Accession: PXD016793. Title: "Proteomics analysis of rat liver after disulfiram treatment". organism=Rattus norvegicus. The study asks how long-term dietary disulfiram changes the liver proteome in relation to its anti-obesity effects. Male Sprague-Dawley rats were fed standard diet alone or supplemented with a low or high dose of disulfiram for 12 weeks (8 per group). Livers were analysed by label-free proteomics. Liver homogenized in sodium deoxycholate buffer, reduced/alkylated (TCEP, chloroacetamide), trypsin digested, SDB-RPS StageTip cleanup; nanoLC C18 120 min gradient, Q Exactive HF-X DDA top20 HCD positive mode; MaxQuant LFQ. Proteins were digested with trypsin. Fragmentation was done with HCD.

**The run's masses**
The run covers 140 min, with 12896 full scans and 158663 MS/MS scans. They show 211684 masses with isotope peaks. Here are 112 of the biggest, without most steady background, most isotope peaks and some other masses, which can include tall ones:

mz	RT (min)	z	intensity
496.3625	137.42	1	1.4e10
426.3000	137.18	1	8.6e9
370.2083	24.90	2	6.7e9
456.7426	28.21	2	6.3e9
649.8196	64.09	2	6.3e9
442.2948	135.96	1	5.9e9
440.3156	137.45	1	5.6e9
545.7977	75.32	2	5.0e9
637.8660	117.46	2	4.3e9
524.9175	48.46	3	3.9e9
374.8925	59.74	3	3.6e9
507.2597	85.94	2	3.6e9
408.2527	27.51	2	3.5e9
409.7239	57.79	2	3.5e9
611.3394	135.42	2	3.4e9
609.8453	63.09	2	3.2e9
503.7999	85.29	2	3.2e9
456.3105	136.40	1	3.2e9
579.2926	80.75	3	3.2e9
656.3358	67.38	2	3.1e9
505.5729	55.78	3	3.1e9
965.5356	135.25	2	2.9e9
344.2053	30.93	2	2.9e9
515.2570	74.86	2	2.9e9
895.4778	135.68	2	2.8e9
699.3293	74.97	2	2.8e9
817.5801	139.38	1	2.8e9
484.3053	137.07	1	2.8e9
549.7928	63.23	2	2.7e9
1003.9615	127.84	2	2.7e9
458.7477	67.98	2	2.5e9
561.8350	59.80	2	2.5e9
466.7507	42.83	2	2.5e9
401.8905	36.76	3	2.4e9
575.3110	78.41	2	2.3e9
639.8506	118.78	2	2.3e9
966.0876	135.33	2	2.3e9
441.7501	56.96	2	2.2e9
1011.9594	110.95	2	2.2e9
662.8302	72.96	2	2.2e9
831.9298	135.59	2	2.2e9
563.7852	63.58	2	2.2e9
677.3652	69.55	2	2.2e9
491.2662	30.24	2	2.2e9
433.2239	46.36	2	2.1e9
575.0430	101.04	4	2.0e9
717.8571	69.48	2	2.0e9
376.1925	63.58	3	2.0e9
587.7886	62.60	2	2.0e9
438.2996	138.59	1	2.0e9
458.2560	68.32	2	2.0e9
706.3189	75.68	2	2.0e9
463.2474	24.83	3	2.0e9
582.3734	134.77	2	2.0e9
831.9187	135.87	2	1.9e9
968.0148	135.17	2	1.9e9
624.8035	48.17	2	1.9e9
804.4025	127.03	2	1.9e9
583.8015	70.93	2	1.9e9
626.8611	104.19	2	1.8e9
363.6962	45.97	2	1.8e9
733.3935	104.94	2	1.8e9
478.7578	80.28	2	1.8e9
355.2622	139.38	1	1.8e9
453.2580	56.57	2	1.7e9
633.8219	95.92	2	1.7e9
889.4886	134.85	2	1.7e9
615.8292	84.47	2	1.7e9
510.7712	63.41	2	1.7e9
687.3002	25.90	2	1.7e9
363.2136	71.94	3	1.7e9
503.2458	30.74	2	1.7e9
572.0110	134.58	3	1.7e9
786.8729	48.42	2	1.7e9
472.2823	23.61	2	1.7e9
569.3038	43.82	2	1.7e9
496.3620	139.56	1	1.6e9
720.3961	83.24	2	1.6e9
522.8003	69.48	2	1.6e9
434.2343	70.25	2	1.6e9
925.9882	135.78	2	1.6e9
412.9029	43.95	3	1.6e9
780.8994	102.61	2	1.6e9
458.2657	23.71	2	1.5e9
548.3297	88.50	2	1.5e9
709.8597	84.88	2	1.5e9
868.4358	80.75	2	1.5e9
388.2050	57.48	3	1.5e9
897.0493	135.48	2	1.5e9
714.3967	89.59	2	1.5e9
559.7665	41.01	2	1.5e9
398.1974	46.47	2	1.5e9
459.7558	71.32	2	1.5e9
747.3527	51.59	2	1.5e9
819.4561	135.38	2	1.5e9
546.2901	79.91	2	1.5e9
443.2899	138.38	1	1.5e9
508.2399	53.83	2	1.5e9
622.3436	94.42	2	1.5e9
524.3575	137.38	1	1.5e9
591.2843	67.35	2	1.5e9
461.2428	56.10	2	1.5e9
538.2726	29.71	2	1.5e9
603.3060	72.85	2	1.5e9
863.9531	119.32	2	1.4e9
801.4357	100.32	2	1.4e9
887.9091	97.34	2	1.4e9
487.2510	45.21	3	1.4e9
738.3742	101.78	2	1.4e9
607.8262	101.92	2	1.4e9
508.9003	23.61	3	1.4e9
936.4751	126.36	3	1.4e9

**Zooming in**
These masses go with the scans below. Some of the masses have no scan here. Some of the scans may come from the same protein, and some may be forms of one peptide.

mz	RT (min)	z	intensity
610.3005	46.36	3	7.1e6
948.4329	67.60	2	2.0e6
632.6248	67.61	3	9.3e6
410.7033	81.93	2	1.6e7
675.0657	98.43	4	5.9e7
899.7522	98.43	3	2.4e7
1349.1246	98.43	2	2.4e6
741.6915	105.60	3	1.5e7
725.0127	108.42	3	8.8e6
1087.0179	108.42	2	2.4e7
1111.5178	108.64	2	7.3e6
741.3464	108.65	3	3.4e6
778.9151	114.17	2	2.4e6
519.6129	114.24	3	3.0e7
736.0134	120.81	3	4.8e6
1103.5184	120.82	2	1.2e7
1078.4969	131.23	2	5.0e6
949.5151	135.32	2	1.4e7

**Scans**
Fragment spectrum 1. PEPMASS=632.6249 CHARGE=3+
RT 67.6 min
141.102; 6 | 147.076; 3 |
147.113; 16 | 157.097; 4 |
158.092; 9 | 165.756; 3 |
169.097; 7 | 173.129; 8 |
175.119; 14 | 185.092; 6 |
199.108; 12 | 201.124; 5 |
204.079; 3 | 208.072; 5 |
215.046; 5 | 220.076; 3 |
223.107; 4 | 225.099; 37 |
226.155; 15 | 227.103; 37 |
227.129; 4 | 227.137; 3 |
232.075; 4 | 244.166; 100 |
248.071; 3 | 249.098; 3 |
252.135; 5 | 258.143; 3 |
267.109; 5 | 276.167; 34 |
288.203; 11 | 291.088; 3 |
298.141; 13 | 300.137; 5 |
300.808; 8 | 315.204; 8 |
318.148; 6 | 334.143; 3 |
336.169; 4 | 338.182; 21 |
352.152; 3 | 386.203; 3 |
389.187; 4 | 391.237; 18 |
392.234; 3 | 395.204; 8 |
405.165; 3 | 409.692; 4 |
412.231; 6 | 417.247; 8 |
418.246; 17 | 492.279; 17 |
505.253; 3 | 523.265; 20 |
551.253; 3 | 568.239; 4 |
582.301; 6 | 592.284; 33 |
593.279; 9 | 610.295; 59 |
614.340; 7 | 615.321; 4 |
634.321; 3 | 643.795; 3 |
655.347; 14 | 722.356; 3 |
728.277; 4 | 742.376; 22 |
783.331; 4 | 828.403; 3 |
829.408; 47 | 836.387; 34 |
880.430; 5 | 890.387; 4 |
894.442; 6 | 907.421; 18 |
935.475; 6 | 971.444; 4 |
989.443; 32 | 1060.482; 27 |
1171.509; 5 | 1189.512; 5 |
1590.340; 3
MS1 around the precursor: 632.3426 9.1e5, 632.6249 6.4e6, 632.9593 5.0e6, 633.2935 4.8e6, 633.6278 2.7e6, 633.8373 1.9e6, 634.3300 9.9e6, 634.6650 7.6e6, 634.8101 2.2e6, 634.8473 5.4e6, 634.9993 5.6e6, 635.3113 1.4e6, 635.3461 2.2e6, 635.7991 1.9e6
Assignments: 147.11 y1, 157.10 SP-CO internal, 185.09 SP internal, 199.11 PE-CO internal, 204.08 AC(+57.02)-CO internal, 220.08 C(+57.02)S-CO internal, 225.10 b2, 226.16 y2-H2O, 227.10 PE internal, 227.14 y2-NH3, 232.08 AC(+57.02) internal, 244.17 y2, 248.07 C(+57.02)S internal, 298.14 PEA internal, 338.18 b3, 352.15 SYT internal, 386.20 LGQS internal, 391.24 y3, 395.20 b4, 409.69 b8-H2O 2+, 492.28 y4, 505.25 b5-H2O, 523.27 b5, 582.30 a6, 592.28 b6-H2O, 593.28 b6-NH3, 610.30 b6, 643.80 y11 2+, 655.35 y5, 742.38 y6, 829.41 y7, 836.39 b8, 890.39 b9-NH3, 907.42 b9, 971.44 y8-H2O, 989.44 y8, 1060.48 y9, 1171.51 y10-H2O, 1189.51 y10
Suggested sequence: SHLGQSPEAC(+57.02)SSYTFPK
How sure: 0.99
Protein: Enoyl-CoA delta isomerase 2 (Eci2, Q5XIC0)

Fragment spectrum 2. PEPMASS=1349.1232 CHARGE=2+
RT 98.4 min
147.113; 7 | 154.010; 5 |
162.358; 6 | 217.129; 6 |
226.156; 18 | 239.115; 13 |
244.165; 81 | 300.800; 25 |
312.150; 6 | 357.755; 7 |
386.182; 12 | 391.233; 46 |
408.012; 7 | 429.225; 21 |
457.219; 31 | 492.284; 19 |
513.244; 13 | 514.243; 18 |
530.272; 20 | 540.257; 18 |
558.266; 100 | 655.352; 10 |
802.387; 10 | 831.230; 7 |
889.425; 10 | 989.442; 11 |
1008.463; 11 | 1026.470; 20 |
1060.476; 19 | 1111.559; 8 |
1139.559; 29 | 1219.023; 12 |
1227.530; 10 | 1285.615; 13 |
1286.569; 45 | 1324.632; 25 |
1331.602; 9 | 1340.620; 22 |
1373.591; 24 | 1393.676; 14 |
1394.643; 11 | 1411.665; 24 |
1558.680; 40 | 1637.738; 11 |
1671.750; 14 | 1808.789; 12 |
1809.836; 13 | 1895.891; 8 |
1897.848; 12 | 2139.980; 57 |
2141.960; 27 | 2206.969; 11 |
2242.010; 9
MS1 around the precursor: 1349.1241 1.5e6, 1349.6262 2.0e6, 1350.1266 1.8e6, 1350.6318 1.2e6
Against scan 1, the neutral mass is about 801.38 Da heavier. Shared peaks include that scan's y1, y2, y3, y4, y5, y8 and y9. Shifted by that mass: that scan's b2 to 1026.47 (b9 here), b3 to 1139.56 (b10 here), b5 to 1324.63 (b12 here), b6 to 1411.67 (b13 here).
Assignments: 147.11 y1, 226.16 y2-H2O, 239.12 HT internal, 244.17 y2, 386.18 TFH internal, 391.23 y3, 429.23 a4, 457.22 b4, 492.28 y4, 530.27 a5, 540.26 b5-H2O, 558.27 b5, 655.35 y5, 802.39 b7, 889.43 b8, 989.44 y8, 1008.46 b9-H2O, 1026.47 b9, 1060.48 y9, 1111.56 a10, 1139.56 b10, 1219.02 b22-NH3 2+, 1227.53 b22 2+, 1286.57 y11, 1324.63 b12, 1340.62 parent-NH3 2+, 1373.59 y12, 1393.68 b13-H2O, 1394.64 b13-NH3, 1411.67 b13, 1558.68 y14, 1671.75 y15, 1895.89 y17, 2139.98 y19
Suggested sequence: ATFHTPFSHLGQSPEAC(+57.02)SSYTFPK
How sure: 0.99
Protein: Enoyl-CoA delta isomerase 2 (Eci2, Q5XIC0)

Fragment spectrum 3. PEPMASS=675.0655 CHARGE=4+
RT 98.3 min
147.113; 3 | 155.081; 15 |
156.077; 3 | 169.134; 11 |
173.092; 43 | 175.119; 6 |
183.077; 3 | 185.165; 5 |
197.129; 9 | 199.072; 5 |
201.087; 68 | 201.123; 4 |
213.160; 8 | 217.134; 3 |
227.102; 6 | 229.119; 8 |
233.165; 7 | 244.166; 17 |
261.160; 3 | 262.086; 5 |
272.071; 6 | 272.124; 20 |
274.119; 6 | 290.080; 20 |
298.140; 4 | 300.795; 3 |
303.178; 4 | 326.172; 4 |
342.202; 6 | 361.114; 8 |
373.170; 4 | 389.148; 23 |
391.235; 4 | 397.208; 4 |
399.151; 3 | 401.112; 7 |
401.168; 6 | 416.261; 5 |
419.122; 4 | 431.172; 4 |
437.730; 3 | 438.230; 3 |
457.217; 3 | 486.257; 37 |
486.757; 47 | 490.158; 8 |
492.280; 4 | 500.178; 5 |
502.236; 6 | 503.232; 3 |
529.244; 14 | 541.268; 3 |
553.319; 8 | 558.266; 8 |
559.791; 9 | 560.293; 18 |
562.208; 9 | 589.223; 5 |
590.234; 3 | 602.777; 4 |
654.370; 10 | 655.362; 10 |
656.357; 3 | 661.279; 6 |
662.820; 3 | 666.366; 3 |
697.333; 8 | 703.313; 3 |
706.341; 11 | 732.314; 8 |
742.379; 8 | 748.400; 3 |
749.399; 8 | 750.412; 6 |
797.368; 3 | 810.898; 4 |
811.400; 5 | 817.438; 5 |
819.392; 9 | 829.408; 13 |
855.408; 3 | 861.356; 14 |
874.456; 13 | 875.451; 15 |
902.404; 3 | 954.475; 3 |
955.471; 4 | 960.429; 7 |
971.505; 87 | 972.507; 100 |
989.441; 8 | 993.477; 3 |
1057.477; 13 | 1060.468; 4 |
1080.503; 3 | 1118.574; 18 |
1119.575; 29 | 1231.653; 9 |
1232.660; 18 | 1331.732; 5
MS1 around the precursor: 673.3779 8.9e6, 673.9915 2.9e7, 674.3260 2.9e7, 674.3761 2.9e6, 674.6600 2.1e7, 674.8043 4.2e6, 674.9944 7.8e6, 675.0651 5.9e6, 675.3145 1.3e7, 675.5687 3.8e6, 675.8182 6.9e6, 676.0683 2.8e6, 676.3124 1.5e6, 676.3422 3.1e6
The same neutral mass as scan 2, at another charge and at about the same time. Recurring here: that scan's b4, b5, y1, y2, y3, y4, y8 and y9.
Assignments: 147.11 y1, 155.08 b2-H2O, 173.09 b2, 244.17 y2, 391.24 y3, 457.22 b4, 492.28 y4, 558.27 b5, 662.82 b12 2+, 697.33 b13-H2O 2+, 706.34 b13 2+, 742.38 y6, 811.40 y7-H2O, 819.39 b15 2+, 829.41 y7, 989.44 y8, 1060.47 y9
Suggested sequence: ATFHTPFSHLGQSPEAC(+57.02)SSYTFPK
How sure: 0.99
Protein: Enoyl-CoA delta isomerase 2 (Eci2, Q5XIC0)
Another precursor seems to contribute: AEAEC(+57.02)EVLFPGYTHLQR, charge 3, m/z 673.99; its peaks: 175.12 y1, 201.09 b2, 272.12 b3, 303.18 y2, 401.17 b4, 416.26 y3, 553.32 y4, 654.37 y5, 874.46 y7, 971.51 y8, 1118.57 y9, 1231.65 y10

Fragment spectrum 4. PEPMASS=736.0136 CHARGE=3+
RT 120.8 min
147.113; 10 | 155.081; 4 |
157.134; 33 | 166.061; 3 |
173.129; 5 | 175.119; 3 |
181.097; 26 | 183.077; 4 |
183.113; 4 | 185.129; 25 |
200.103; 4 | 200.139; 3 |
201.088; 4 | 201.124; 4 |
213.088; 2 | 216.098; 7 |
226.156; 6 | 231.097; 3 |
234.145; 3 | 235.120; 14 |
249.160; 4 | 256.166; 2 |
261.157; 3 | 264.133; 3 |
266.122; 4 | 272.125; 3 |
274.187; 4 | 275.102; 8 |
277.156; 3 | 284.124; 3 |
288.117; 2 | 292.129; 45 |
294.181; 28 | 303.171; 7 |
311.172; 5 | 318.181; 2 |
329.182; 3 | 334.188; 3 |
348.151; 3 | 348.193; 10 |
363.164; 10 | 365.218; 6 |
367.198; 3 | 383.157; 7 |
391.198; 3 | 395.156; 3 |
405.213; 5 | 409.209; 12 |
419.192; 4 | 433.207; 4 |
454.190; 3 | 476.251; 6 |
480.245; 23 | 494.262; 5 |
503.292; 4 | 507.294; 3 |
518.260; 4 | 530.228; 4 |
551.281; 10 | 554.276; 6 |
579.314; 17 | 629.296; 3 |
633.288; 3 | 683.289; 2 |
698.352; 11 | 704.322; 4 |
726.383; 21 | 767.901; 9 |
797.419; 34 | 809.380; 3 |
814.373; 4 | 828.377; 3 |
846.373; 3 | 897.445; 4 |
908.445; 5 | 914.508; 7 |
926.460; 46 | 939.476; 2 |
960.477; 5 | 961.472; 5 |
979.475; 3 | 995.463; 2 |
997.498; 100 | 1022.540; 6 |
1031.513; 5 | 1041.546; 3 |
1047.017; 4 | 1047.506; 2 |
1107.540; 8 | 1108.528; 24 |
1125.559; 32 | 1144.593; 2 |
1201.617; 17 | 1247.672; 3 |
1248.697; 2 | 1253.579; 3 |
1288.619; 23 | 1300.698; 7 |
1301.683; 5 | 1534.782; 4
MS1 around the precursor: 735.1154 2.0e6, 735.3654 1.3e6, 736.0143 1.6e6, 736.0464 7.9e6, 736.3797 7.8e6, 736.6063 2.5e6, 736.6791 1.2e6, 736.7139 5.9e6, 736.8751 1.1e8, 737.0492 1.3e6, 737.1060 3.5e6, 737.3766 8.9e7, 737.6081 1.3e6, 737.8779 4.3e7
Assignments: 147.11 y1, 155.08 a2, 183.08 b2, 261.16 y2, 284.12 b3, 395.16 b4-H2O, 507.29 y4, 897.45 y16 2+, 908.45 y8-NH3, 1022.54 y9, 1247.67 y11
Suggested sequence: (-17.03)-QATEGPC(+57.02)TMPKPGVFDFVNK
How sure: 0.90
Protein: Enoyl-CoA delta isomerase 2 (Eci2, Q5XIC0)
Another precursor seems to contribute: ALYQAEAFVADFK, charge 2, m/z 736.87; its peaks: 185.13 b2, 294.18 y2, 348.19 b3, 409.21 y3, 476.25 b4, 480.25 y4, 579.31 y5, 726.38 y6, 797.42 y7, 926.46 y8, 997.50 y9, 1125.56 y10, 1288.62 y11

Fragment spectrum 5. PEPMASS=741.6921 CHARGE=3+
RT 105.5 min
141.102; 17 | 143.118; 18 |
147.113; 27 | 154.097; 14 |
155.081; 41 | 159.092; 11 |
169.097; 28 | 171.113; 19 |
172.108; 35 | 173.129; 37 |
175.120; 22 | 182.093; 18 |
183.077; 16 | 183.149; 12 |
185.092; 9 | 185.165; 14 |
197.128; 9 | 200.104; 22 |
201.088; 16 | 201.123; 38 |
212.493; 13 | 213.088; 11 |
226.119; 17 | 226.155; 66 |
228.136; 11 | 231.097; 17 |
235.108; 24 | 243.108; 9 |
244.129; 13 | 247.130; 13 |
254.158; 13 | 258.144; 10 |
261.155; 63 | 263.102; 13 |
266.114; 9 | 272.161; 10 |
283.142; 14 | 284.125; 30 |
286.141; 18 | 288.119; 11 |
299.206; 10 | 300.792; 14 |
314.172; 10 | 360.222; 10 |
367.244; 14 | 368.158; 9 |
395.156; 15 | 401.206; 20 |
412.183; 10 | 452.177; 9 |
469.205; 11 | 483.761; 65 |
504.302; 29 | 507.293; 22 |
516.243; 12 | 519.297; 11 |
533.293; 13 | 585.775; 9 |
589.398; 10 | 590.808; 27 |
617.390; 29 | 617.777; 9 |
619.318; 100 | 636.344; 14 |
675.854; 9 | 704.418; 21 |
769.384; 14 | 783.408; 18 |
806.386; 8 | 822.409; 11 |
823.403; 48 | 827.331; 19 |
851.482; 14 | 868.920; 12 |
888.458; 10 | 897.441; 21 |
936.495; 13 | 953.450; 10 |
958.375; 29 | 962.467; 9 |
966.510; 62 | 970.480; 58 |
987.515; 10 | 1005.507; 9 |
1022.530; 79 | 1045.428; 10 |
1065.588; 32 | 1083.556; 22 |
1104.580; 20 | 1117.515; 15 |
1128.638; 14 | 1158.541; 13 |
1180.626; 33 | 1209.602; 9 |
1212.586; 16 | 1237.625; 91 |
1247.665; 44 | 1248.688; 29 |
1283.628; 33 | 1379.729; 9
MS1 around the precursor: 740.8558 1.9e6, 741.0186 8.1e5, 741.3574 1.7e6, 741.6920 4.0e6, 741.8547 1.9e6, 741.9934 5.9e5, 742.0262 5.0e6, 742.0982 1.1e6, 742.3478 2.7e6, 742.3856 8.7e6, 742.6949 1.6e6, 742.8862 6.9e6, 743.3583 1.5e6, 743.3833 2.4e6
Compared with scan 4, the neutral mass is about 17.04 Da heavier. Recurring here: that scan's y1, y2, y4, y9, y11 and y16 2+.
Assignments: 147.11 y1, 172.11 a2, 182.09 b2-H2O, 183.08 b2-NH3, 200.10 b2, 244.13 y2-NH3, 261.16 y2, 283.14 b3-H2O, 284.13 b3-NH3, 288.12 TEG internal, 360.22 y3, 412.18 b4-H2O, 469.21 b5-H2O, 507.29 y4, 516.24 PGVFD internal, 769.38 y6, 827.33 b8-H2O, 868.92 y15 2+, 897.44 y16 2+, 953.45 y17-NH3 2+, 958.38 b9-H2O, 1005.51 y9-NH3, 1022.53 y9, 1247.67 y11
Suggested sequence: QATEGPC(+57.02)TMPKPGVFDFVNK
How sure: 0.99
Protein: Enoyl-CoA delta isomerase 2 (Eci2, Q5XIC0)
Another precursor seems to contribute: TVAEIFGNSNYLR, charge 2, m/z 742.38; its peaks: 175.12 y1, 201.12 b2, 272.16 b3, 401.21 b4, 823.40 y7, 1083.56 y9, 1283.63 y11

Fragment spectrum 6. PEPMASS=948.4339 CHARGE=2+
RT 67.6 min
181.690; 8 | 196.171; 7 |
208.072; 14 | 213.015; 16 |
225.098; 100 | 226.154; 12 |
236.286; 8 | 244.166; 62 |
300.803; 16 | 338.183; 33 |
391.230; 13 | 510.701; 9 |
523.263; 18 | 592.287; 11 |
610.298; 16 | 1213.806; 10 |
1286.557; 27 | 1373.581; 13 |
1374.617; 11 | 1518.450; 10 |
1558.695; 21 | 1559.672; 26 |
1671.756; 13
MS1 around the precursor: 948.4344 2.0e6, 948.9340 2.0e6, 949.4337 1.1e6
Same neutral mass as scan 1, in a different charge state and at about the same time. The peaks in common include that scan's b2, b3, b5, b6, y2 and y3.
Assignments: 225.10 b2, 226.15 y2-H2O, 244.17 y2, 338.18 b3, 391.23 y3, 523.26 b5, 592.29 b6-H2O, 610.30 b6, 1286.56 y11, 1373.58 y12, 1558.70 y14, 1671.76 y15
Suggested sequence: SHLGQSPEAC(+57.02)SSYTFPK
How sure: 0.90
Protein: Enoyl-CoA delta isomerase 2 (Eci2, Q5XIC0)

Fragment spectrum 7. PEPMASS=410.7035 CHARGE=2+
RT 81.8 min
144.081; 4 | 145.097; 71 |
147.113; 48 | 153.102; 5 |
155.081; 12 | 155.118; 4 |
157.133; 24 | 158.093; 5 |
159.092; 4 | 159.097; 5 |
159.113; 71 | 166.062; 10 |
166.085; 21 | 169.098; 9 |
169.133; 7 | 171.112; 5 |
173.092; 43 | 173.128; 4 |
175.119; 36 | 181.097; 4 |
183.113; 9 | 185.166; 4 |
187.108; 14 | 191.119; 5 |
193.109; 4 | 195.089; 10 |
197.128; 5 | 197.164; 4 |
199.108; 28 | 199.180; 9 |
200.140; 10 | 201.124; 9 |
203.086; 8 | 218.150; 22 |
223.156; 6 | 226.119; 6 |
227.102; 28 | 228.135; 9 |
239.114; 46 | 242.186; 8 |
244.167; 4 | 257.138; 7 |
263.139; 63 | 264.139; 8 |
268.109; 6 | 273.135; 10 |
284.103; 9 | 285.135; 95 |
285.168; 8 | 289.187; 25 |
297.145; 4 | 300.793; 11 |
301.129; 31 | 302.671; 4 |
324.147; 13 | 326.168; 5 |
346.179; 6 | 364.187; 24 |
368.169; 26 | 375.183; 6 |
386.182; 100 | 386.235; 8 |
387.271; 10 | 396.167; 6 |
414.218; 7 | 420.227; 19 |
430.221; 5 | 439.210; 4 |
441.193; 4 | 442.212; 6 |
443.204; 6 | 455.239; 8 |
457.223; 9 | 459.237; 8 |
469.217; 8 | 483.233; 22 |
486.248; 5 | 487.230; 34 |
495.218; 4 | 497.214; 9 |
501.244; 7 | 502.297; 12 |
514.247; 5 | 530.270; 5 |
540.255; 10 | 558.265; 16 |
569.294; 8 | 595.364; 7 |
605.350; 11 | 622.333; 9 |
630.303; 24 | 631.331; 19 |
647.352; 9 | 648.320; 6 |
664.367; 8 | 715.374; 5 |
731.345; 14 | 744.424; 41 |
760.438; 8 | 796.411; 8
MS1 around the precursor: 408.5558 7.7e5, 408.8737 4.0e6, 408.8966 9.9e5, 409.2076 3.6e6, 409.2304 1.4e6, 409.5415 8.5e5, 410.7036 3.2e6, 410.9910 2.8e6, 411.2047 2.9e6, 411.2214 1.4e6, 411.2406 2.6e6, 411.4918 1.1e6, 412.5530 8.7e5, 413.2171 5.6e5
Compared with scan 2, the neutral mass is about 1876.84 Da lighter. Shared peaks include scan 2's b4 and b5. Moved by the same mass: scan 2's y19 to 263.14 (y2 here).
Assignments: 145.10 a2, 155.08 b2-H2O, 166.09 y1, 173.09 b2, 263.14 y2, 346.18 y3-H2O, 364.19 y3, 368.17 TFH-H2O internal, 375.18 y6 2+, 386.18 TFH internal, 439.21 b4-H2O, 457.22 b4, 483.23 y4-H2O, 487.23 TFHT internal, 501.24 y4, 530.27 a5, 540.26 b5-H2O, 558.27 b5, 630.30 y5-H2O, 648.32 y5, 731.35 y6-H2O
Suggested sequence: ATFHTPF
How sure: 0.99
Protein: Enoyl-CoA delta isomerase 2 (Eci2, Q5XIC0)

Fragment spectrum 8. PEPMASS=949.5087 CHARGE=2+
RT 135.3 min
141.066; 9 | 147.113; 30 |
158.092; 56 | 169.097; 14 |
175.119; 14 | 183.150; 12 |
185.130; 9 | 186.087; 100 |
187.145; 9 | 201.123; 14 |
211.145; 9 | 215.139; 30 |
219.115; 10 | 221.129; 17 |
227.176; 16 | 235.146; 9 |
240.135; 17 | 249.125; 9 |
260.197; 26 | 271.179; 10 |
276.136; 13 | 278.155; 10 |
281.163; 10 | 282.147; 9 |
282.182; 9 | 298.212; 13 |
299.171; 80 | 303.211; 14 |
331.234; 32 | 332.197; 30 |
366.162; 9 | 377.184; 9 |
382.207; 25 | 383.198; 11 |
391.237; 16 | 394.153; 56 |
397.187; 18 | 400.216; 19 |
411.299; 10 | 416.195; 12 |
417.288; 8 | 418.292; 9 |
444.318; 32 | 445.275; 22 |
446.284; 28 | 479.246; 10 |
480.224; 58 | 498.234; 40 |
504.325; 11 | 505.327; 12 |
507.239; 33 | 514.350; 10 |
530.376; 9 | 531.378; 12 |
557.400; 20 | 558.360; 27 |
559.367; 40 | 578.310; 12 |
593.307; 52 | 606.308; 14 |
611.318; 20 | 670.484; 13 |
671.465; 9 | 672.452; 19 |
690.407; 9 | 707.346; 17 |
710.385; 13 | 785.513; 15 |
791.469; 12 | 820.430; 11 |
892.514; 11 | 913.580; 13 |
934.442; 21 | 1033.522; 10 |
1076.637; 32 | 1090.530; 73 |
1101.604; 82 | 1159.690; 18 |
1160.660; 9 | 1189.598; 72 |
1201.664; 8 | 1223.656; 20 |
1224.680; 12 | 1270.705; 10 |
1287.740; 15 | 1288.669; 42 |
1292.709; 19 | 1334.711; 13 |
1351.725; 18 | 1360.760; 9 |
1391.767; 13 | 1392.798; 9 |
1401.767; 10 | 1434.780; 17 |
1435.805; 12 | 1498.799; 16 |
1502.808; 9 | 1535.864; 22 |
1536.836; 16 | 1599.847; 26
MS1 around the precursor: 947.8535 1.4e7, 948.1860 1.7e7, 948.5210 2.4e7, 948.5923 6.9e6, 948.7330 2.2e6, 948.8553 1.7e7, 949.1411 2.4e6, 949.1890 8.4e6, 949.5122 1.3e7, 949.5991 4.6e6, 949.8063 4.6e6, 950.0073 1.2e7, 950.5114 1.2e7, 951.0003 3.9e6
Assignments: 147.11 y1, 158.09 a2, 186.09 b2, 260.20 y2, 271.18 a3, 281.16 b3-H2O, 282.15 b3-NH3, 298.21 ILA internal, 299.17 b3, 331.23 y3, 377.18 TFQ internal, 382.21 b4-H2O, 400.22 b4, 411.30 IILA internal, 444.32 y4, 557.40 y5, 670.48 y6, 785.51 y7, 913.58 y8, 1076.64 y9, 1223.66 y10, 1334.71 y11-NH3, 1351.73 y11, 1498.80 y12, 1599.85 y13
Suggested sequence: NAITFQM(+15.99)YQDIILALK
How sure: 0.99
Protein: Enoyl-CoA delta isomerase 2 (Eci2, Q5XIC0)

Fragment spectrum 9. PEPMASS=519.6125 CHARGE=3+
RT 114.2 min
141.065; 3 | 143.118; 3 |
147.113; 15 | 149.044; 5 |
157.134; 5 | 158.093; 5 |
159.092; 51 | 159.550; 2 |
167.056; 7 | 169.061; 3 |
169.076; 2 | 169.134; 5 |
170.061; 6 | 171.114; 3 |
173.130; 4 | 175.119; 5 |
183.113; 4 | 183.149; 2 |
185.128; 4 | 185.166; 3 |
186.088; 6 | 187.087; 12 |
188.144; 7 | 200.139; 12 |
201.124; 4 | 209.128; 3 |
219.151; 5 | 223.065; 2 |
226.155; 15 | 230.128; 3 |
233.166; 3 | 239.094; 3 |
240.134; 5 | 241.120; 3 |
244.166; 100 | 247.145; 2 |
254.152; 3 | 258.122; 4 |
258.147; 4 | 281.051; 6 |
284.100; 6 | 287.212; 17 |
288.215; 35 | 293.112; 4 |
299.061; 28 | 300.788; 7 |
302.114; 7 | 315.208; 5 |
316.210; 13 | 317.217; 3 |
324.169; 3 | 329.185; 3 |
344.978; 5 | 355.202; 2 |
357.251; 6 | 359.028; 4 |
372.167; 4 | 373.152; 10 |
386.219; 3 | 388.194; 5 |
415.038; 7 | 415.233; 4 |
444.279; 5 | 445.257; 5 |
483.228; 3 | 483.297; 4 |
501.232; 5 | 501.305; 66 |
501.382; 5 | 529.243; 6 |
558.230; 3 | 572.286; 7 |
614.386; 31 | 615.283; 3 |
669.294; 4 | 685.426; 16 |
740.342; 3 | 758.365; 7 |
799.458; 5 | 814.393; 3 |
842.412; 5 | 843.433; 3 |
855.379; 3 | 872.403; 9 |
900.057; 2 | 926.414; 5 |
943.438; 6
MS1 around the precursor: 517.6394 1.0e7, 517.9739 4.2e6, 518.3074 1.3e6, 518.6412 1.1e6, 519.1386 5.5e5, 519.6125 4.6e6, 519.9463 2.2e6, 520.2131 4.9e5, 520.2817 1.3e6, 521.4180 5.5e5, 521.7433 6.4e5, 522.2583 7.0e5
Assignments: 143.12 LG-CO internal, 147.11 y1, 157.13 AL-CO internal, 158.09 NA-CO internal, 159.09 immonium W, 171.11 LG internal, 173.13 SL-CO internal, 183.11 b2-NH3, 185.13 AL internal, 186.09 NA internal, 200.14 b2, 201.12 SL internal, 226.16 y2-H2O, 230.13 AW-CO internal, 244.17 y2, 258.12 AW internal, 302.11 WD internal, 329.19 ALGS internal, 357.25 y3, 372.17 AWN internal, 373.15 WDA internal, 386.22 b3, 444.28 y4, 483.23 b4-H2O, 483.30 y5-H2O, 501.31 y5, 572.29 b5, 614.39 y6, 685.43 y7, 740.34 b6-H2O, 758.37 b6, 799.46 y8, 855.38 b7-NH3, 872.40 b7, 926.41 b8-NH3, 943.44 b8
Suggested sequence: AKWDAWNALGSLPK
How sure: 0.99
Protein: Enoyl-CoA delta isomerase 2 (Eci2, Q5XIC0)

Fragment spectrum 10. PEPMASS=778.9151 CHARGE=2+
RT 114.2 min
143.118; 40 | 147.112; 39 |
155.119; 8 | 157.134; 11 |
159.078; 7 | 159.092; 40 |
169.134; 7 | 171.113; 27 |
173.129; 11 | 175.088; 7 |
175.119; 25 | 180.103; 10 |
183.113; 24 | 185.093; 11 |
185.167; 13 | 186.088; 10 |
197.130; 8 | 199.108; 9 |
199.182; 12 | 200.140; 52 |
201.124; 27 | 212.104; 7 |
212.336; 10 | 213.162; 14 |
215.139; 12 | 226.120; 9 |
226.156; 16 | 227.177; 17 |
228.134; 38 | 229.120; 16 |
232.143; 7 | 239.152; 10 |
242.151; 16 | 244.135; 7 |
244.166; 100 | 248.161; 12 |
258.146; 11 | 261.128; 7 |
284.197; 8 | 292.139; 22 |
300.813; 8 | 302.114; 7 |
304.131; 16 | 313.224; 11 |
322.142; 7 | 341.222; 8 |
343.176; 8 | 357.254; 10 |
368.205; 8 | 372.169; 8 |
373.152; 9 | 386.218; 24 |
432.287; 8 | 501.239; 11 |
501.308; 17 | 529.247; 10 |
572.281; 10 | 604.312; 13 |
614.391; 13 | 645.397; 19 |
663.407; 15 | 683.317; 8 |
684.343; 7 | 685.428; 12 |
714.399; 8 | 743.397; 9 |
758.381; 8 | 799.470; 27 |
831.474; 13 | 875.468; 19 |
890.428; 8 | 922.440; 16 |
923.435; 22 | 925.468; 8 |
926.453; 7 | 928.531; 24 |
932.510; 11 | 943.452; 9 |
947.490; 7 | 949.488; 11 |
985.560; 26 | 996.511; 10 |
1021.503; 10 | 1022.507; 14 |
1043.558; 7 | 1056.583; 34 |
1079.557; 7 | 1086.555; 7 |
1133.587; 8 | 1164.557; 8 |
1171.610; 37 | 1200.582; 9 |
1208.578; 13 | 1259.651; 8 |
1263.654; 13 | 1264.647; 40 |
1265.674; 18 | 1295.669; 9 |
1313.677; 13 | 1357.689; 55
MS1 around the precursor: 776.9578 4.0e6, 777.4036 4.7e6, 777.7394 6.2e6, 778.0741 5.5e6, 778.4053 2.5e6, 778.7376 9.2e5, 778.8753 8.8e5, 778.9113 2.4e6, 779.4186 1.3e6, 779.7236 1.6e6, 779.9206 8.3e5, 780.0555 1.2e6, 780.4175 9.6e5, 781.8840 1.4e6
Same neutral mass as scan 9, in a different charge state and at about the same time. Shared peaks include scan 9's b8, y1, y2, y3, y5, y6, y7 and y8.
Assignments: 147.11 y1, 159.09 immonium W, 183.11 b2-NH3, 200.14 b2, 226.16 y2-H2O, 242.15 ALG internal, 244.17 y2, 258.15 LGS internal, 357.25 y3, 368.21 b3-H2O, 372.17 AWN internal, 373.15 WDA internal, 386.22 b3, 501.24 b4, 501.31 y5, 572.28 b5, 614.39 y6, 685.43 y7, 743.40 y13 2+, 799.47 y8, 943.45 b8, 985.56 y9, 1056.58 y10, 1171.61 y11, 1200.58 b11, 1295.67 b12-H2O, 1313.68 b12, 1357.69 y12
Suggested sequence: AKWDAWNALGSLPK
How sure: 0.99
Protein: Enoyl-CoA delta isomerase 2 (Eci2, Q5XIC0)

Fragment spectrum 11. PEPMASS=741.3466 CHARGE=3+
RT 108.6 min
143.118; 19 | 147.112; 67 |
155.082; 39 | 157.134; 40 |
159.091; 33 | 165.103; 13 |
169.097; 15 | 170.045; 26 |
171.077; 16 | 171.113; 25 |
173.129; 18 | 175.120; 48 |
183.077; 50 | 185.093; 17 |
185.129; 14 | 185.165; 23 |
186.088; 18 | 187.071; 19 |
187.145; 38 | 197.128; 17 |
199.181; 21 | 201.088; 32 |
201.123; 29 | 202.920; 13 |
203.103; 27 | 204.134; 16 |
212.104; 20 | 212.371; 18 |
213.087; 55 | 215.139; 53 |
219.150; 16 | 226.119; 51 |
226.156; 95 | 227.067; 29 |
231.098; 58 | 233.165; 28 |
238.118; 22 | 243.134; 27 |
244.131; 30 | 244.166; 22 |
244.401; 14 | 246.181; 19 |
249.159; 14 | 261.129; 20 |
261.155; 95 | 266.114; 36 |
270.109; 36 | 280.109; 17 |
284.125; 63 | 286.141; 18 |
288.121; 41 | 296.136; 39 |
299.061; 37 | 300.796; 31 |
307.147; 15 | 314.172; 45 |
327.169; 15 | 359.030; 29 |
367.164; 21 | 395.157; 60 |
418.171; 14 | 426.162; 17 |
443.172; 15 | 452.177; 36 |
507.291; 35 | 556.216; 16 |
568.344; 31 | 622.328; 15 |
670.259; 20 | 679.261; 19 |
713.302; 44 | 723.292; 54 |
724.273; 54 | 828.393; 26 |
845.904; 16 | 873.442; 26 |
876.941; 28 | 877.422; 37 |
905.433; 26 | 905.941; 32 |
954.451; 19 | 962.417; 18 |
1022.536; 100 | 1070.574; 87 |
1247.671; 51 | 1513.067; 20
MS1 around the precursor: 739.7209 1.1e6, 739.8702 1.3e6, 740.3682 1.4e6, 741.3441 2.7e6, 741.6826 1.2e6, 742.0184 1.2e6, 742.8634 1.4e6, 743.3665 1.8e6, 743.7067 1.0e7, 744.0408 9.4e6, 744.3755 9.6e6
Against scan 4, this peptide measures about 16.00 Da heavier. Shared peaks include that scan's b2, b3, y1, y2, y4, y9 and y11. Shifted by that mass, divided by the ion's charge: that scan's y16 2+ to 905.43.
Assignments: 147.11 y1, 155.08 a2, 183.08 b2, 244.13 y2-NH3, 261.16 y2, 266.11 b3-H2O, 270.11 TEG-H2O internal, 284.13 b3, 288.12 TEG internal, 395.16 b4-H2O, 452.18 b5-H2O, 507.29 y4, 622.33 y5, 828.39 y14 2+, 876.94 y15 2+, 905.43 y16 2+, 905.94 y16 2+ 13C, 1022.54 y9, 1247.67 y11
Suggested sequence: (-17.03)-QATEGPC(+57.02)TM(+15.99)PKPGVFDFVNK
How sure: 0.99
Protein: Enoyl-CoA delta isomerase 2 (Eci2, Q5XIC0)

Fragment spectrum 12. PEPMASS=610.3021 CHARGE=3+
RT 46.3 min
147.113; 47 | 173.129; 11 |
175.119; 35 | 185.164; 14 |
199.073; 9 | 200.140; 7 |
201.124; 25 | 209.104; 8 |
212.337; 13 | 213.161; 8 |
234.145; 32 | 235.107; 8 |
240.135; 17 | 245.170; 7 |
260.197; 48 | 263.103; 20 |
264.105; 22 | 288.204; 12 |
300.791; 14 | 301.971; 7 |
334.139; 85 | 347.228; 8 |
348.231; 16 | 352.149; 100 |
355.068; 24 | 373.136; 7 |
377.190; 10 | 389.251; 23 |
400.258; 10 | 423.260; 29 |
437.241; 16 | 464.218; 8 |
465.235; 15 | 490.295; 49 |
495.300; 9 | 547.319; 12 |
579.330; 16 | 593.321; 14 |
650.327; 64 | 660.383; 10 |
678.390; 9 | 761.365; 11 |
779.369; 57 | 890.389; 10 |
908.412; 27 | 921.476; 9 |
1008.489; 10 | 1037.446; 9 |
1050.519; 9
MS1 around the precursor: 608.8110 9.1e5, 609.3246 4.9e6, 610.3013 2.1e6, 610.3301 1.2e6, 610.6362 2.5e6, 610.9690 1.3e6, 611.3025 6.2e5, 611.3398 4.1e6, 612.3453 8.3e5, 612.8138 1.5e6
Assignments: 175.12 y1, 240.14 b2-H2O, 288.20 y2, 373.14 NEE internal, 389.25 y3, 490.30 y4, 579.33 b5, 650.33 y5, 660.38 b6-H2O, 678.39 b6, 761.37 y6-H2O, 779.37 y6, 890.39 y7-H2O, 908.41 y7, 921.48 b8, 1037.45 y8, 1050.52 b9
Suggested sequence: EKLHAVNEEEC(+57.02)TTLR
How sure: 0.99
Protein: Enoyl-CoA delta isomerase 2 (Eci2, Q5XIC0)

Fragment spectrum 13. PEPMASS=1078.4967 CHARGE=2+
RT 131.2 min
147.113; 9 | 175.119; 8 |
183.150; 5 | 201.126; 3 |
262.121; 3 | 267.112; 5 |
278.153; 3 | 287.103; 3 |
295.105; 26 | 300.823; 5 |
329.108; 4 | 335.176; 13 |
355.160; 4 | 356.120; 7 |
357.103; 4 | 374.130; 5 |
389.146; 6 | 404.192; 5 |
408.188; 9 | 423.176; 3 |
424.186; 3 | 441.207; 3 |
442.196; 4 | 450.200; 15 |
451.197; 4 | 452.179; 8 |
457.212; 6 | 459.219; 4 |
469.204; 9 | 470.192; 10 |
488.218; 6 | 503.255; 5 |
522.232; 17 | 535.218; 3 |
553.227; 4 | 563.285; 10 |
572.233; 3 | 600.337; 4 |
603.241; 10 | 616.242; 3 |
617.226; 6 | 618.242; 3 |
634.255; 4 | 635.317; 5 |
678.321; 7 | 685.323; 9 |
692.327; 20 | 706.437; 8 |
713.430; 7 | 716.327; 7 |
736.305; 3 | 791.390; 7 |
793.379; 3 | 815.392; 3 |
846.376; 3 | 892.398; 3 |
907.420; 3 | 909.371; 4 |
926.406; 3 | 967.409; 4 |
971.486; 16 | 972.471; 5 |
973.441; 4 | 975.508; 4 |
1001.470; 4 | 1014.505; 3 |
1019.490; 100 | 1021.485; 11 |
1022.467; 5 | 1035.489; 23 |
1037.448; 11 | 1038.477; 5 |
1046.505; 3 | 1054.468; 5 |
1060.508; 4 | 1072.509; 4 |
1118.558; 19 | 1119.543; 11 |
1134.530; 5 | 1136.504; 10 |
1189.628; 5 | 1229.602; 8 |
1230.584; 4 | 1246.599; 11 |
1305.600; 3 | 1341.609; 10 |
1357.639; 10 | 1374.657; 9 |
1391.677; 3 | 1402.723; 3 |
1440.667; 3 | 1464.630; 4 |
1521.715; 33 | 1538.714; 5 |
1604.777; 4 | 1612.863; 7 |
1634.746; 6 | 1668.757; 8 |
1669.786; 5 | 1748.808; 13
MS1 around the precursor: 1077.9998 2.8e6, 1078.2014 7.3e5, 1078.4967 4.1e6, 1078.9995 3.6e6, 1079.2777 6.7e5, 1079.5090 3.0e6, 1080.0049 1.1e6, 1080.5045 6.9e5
Assignments: 147.11 y1, 389.15 b3, 488.22 b4, 603.24 b5, 716.33 b6, 793.38 y8, 815.39 b7, 1037.45 y11-NH3, 1054.47 y11, 1341.61 y14, 1440.67 y15
Suggested sequence: (-17.03)-QNYVDLVSSLSSSSEASSQGK
How sure: 0.80
Alternative assignments: something unlisted, 0.20
Protein: Enoyl-CoA delta isomerase 2 (Eci2, Q5XIC0), if the peptide is right

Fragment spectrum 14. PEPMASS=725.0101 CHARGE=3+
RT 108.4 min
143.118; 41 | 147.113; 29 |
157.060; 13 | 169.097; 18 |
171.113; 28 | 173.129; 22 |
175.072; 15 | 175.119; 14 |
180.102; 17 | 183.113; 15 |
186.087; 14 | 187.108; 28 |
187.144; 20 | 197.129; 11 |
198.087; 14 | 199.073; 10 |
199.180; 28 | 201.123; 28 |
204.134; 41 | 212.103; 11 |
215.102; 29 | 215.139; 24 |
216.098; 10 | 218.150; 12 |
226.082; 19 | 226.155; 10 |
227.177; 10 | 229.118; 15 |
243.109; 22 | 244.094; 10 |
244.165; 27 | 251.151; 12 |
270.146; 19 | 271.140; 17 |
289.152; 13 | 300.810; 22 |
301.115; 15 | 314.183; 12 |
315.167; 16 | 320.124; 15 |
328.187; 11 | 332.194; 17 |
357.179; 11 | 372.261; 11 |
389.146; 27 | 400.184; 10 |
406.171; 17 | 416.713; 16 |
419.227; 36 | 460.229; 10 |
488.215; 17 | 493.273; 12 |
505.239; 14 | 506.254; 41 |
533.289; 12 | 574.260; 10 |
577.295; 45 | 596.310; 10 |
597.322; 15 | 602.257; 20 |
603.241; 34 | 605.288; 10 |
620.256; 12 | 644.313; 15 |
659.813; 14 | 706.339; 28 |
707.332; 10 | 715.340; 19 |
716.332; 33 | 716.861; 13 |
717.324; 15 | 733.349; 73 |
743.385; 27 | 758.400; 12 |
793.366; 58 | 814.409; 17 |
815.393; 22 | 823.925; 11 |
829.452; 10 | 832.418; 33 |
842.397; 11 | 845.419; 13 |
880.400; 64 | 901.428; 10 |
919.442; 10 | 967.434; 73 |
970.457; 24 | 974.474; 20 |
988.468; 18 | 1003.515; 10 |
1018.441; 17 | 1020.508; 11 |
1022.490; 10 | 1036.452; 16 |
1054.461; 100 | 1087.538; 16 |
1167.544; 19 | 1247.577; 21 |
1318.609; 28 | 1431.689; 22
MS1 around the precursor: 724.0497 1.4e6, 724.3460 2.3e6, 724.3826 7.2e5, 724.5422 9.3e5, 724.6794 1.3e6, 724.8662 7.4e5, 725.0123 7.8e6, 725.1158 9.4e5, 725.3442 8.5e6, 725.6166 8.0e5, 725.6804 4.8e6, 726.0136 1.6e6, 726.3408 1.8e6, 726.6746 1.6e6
Assignments: 147.11 y1, 157.06 SS-H2O internal, 173.13 SL-CO internal, 175.07 SS internal, 183.11 SL-H2O internal, 186.09 QG internal, 187.11 y2-NH3, 198.09 SQ-H2O internal, 201.12 SL internal, 204.13 y2, 215.10 VD internal, 216.10 SQ internal, 226.08 b2-NH3, 229.12 DL internal, 243.11 b2, 289.15 y6 2+, 314.18 y3-H2O, 315.17 y3-NH3, 328.19 VDL internal, 332.19 y3, 389.15 b3-NH3, 406.17 b3, 419.23 y4, 488.22 b4-NH3, 505.24 b4, 506.25 y5, 577.30 y6, 602.26 b5-H2O, 603.24 b5-NH3, 620.26 b5, 644.31 y19 3+, 706.34 y7, 715.34 b6-H2O, 716.33 b6-NH3, 733.35 b6, 793.37 y8, 814.41 b7-H2O, 815.39 b7-NH3, 832.42 b7, 880.40 y9, 901.43 b8-H2O, 919.44 b8, 967.43 y10, 988.47 b9-H2O, 1036.45 y11-H2O, 1054.46 y11, 1167.54 y12
Suggested sequence: QNYVDLVSSLSSSSEASSQGK
How sure: 0.90
Protein: Enoyl-CoA delta isomerase 2 (Eci2, Q5XIC0)

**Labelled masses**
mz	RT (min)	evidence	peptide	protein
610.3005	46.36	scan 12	EKLHAVNEEEC(+57.02)TTLR	Eci2
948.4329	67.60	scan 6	SHLGQSPEAC(+57.02)SSYTFPK	Eci2
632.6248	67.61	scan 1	SHLGQSPEAC(+57.02)SSYTFPK	Eci2
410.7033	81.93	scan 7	ATFHTPF	Eci2
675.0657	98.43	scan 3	ATFHTPFSHLGQSPEAC(+57.02)SSYTFPK	Eci2
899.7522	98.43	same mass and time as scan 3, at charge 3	ATFHTPFSHLGQSPEAC(+57.02)SSYTFPK	Eci2
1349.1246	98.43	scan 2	ATFHTPFSHLGQSPEAC(+57.02)SSYTFPK	Eci2
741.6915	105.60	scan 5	QATEGPC(+57.02)TMPKPGVFDFVNK	Eci2
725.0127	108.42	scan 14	QNYVDLVSSLSSSSEASSQGK	Eci2
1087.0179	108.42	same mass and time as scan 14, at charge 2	QNYVDLVSSLSSSSEASSQGK	Eci2
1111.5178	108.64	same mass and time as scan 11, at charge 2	(-17.03)-QATEGPC(+57.02)TM(+15.99)PKPGVFDFVNK	Eci2
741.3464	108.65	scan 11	(-17.03)-QATEGPC(+57.02)TM(+15.99)PKPGVFDFVNK	Eci2
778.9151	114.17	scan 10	AKWDAWNALGSLPK	Eci2
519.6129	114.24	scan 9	AKWDAWNALGSLPK	Eci2
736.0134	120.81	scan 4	(-17.03)-QATEGPC(+57.02)TMPKPGVFDFVNK	Eci2
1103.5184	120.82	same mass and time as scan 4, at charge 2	(-17.03)-QATEGPC(+57.02)TMPKPGVFDFVNK	Eci2
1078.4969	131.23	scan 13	(-17.03)-QNYVDLVSSLSSSSEASSQGK (uncertain)	Eci2, if the peptide is right
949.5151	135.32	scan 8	NAITFQM(+15.99)YQDIILALK	Eci2

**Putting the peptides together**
- Scans 1, 2, 3, 4, 5, 6, 7, 8, 9, 10, 11, 12 and 14: 8 peptides of Enoyl-CoA delta isomerase 2 (Eci2, Q5XIC0). These scans cover residues 69-102, 107-127, 160-175, 263-286 and 355-369 of its 391 residues. Scan 13 may belong here too.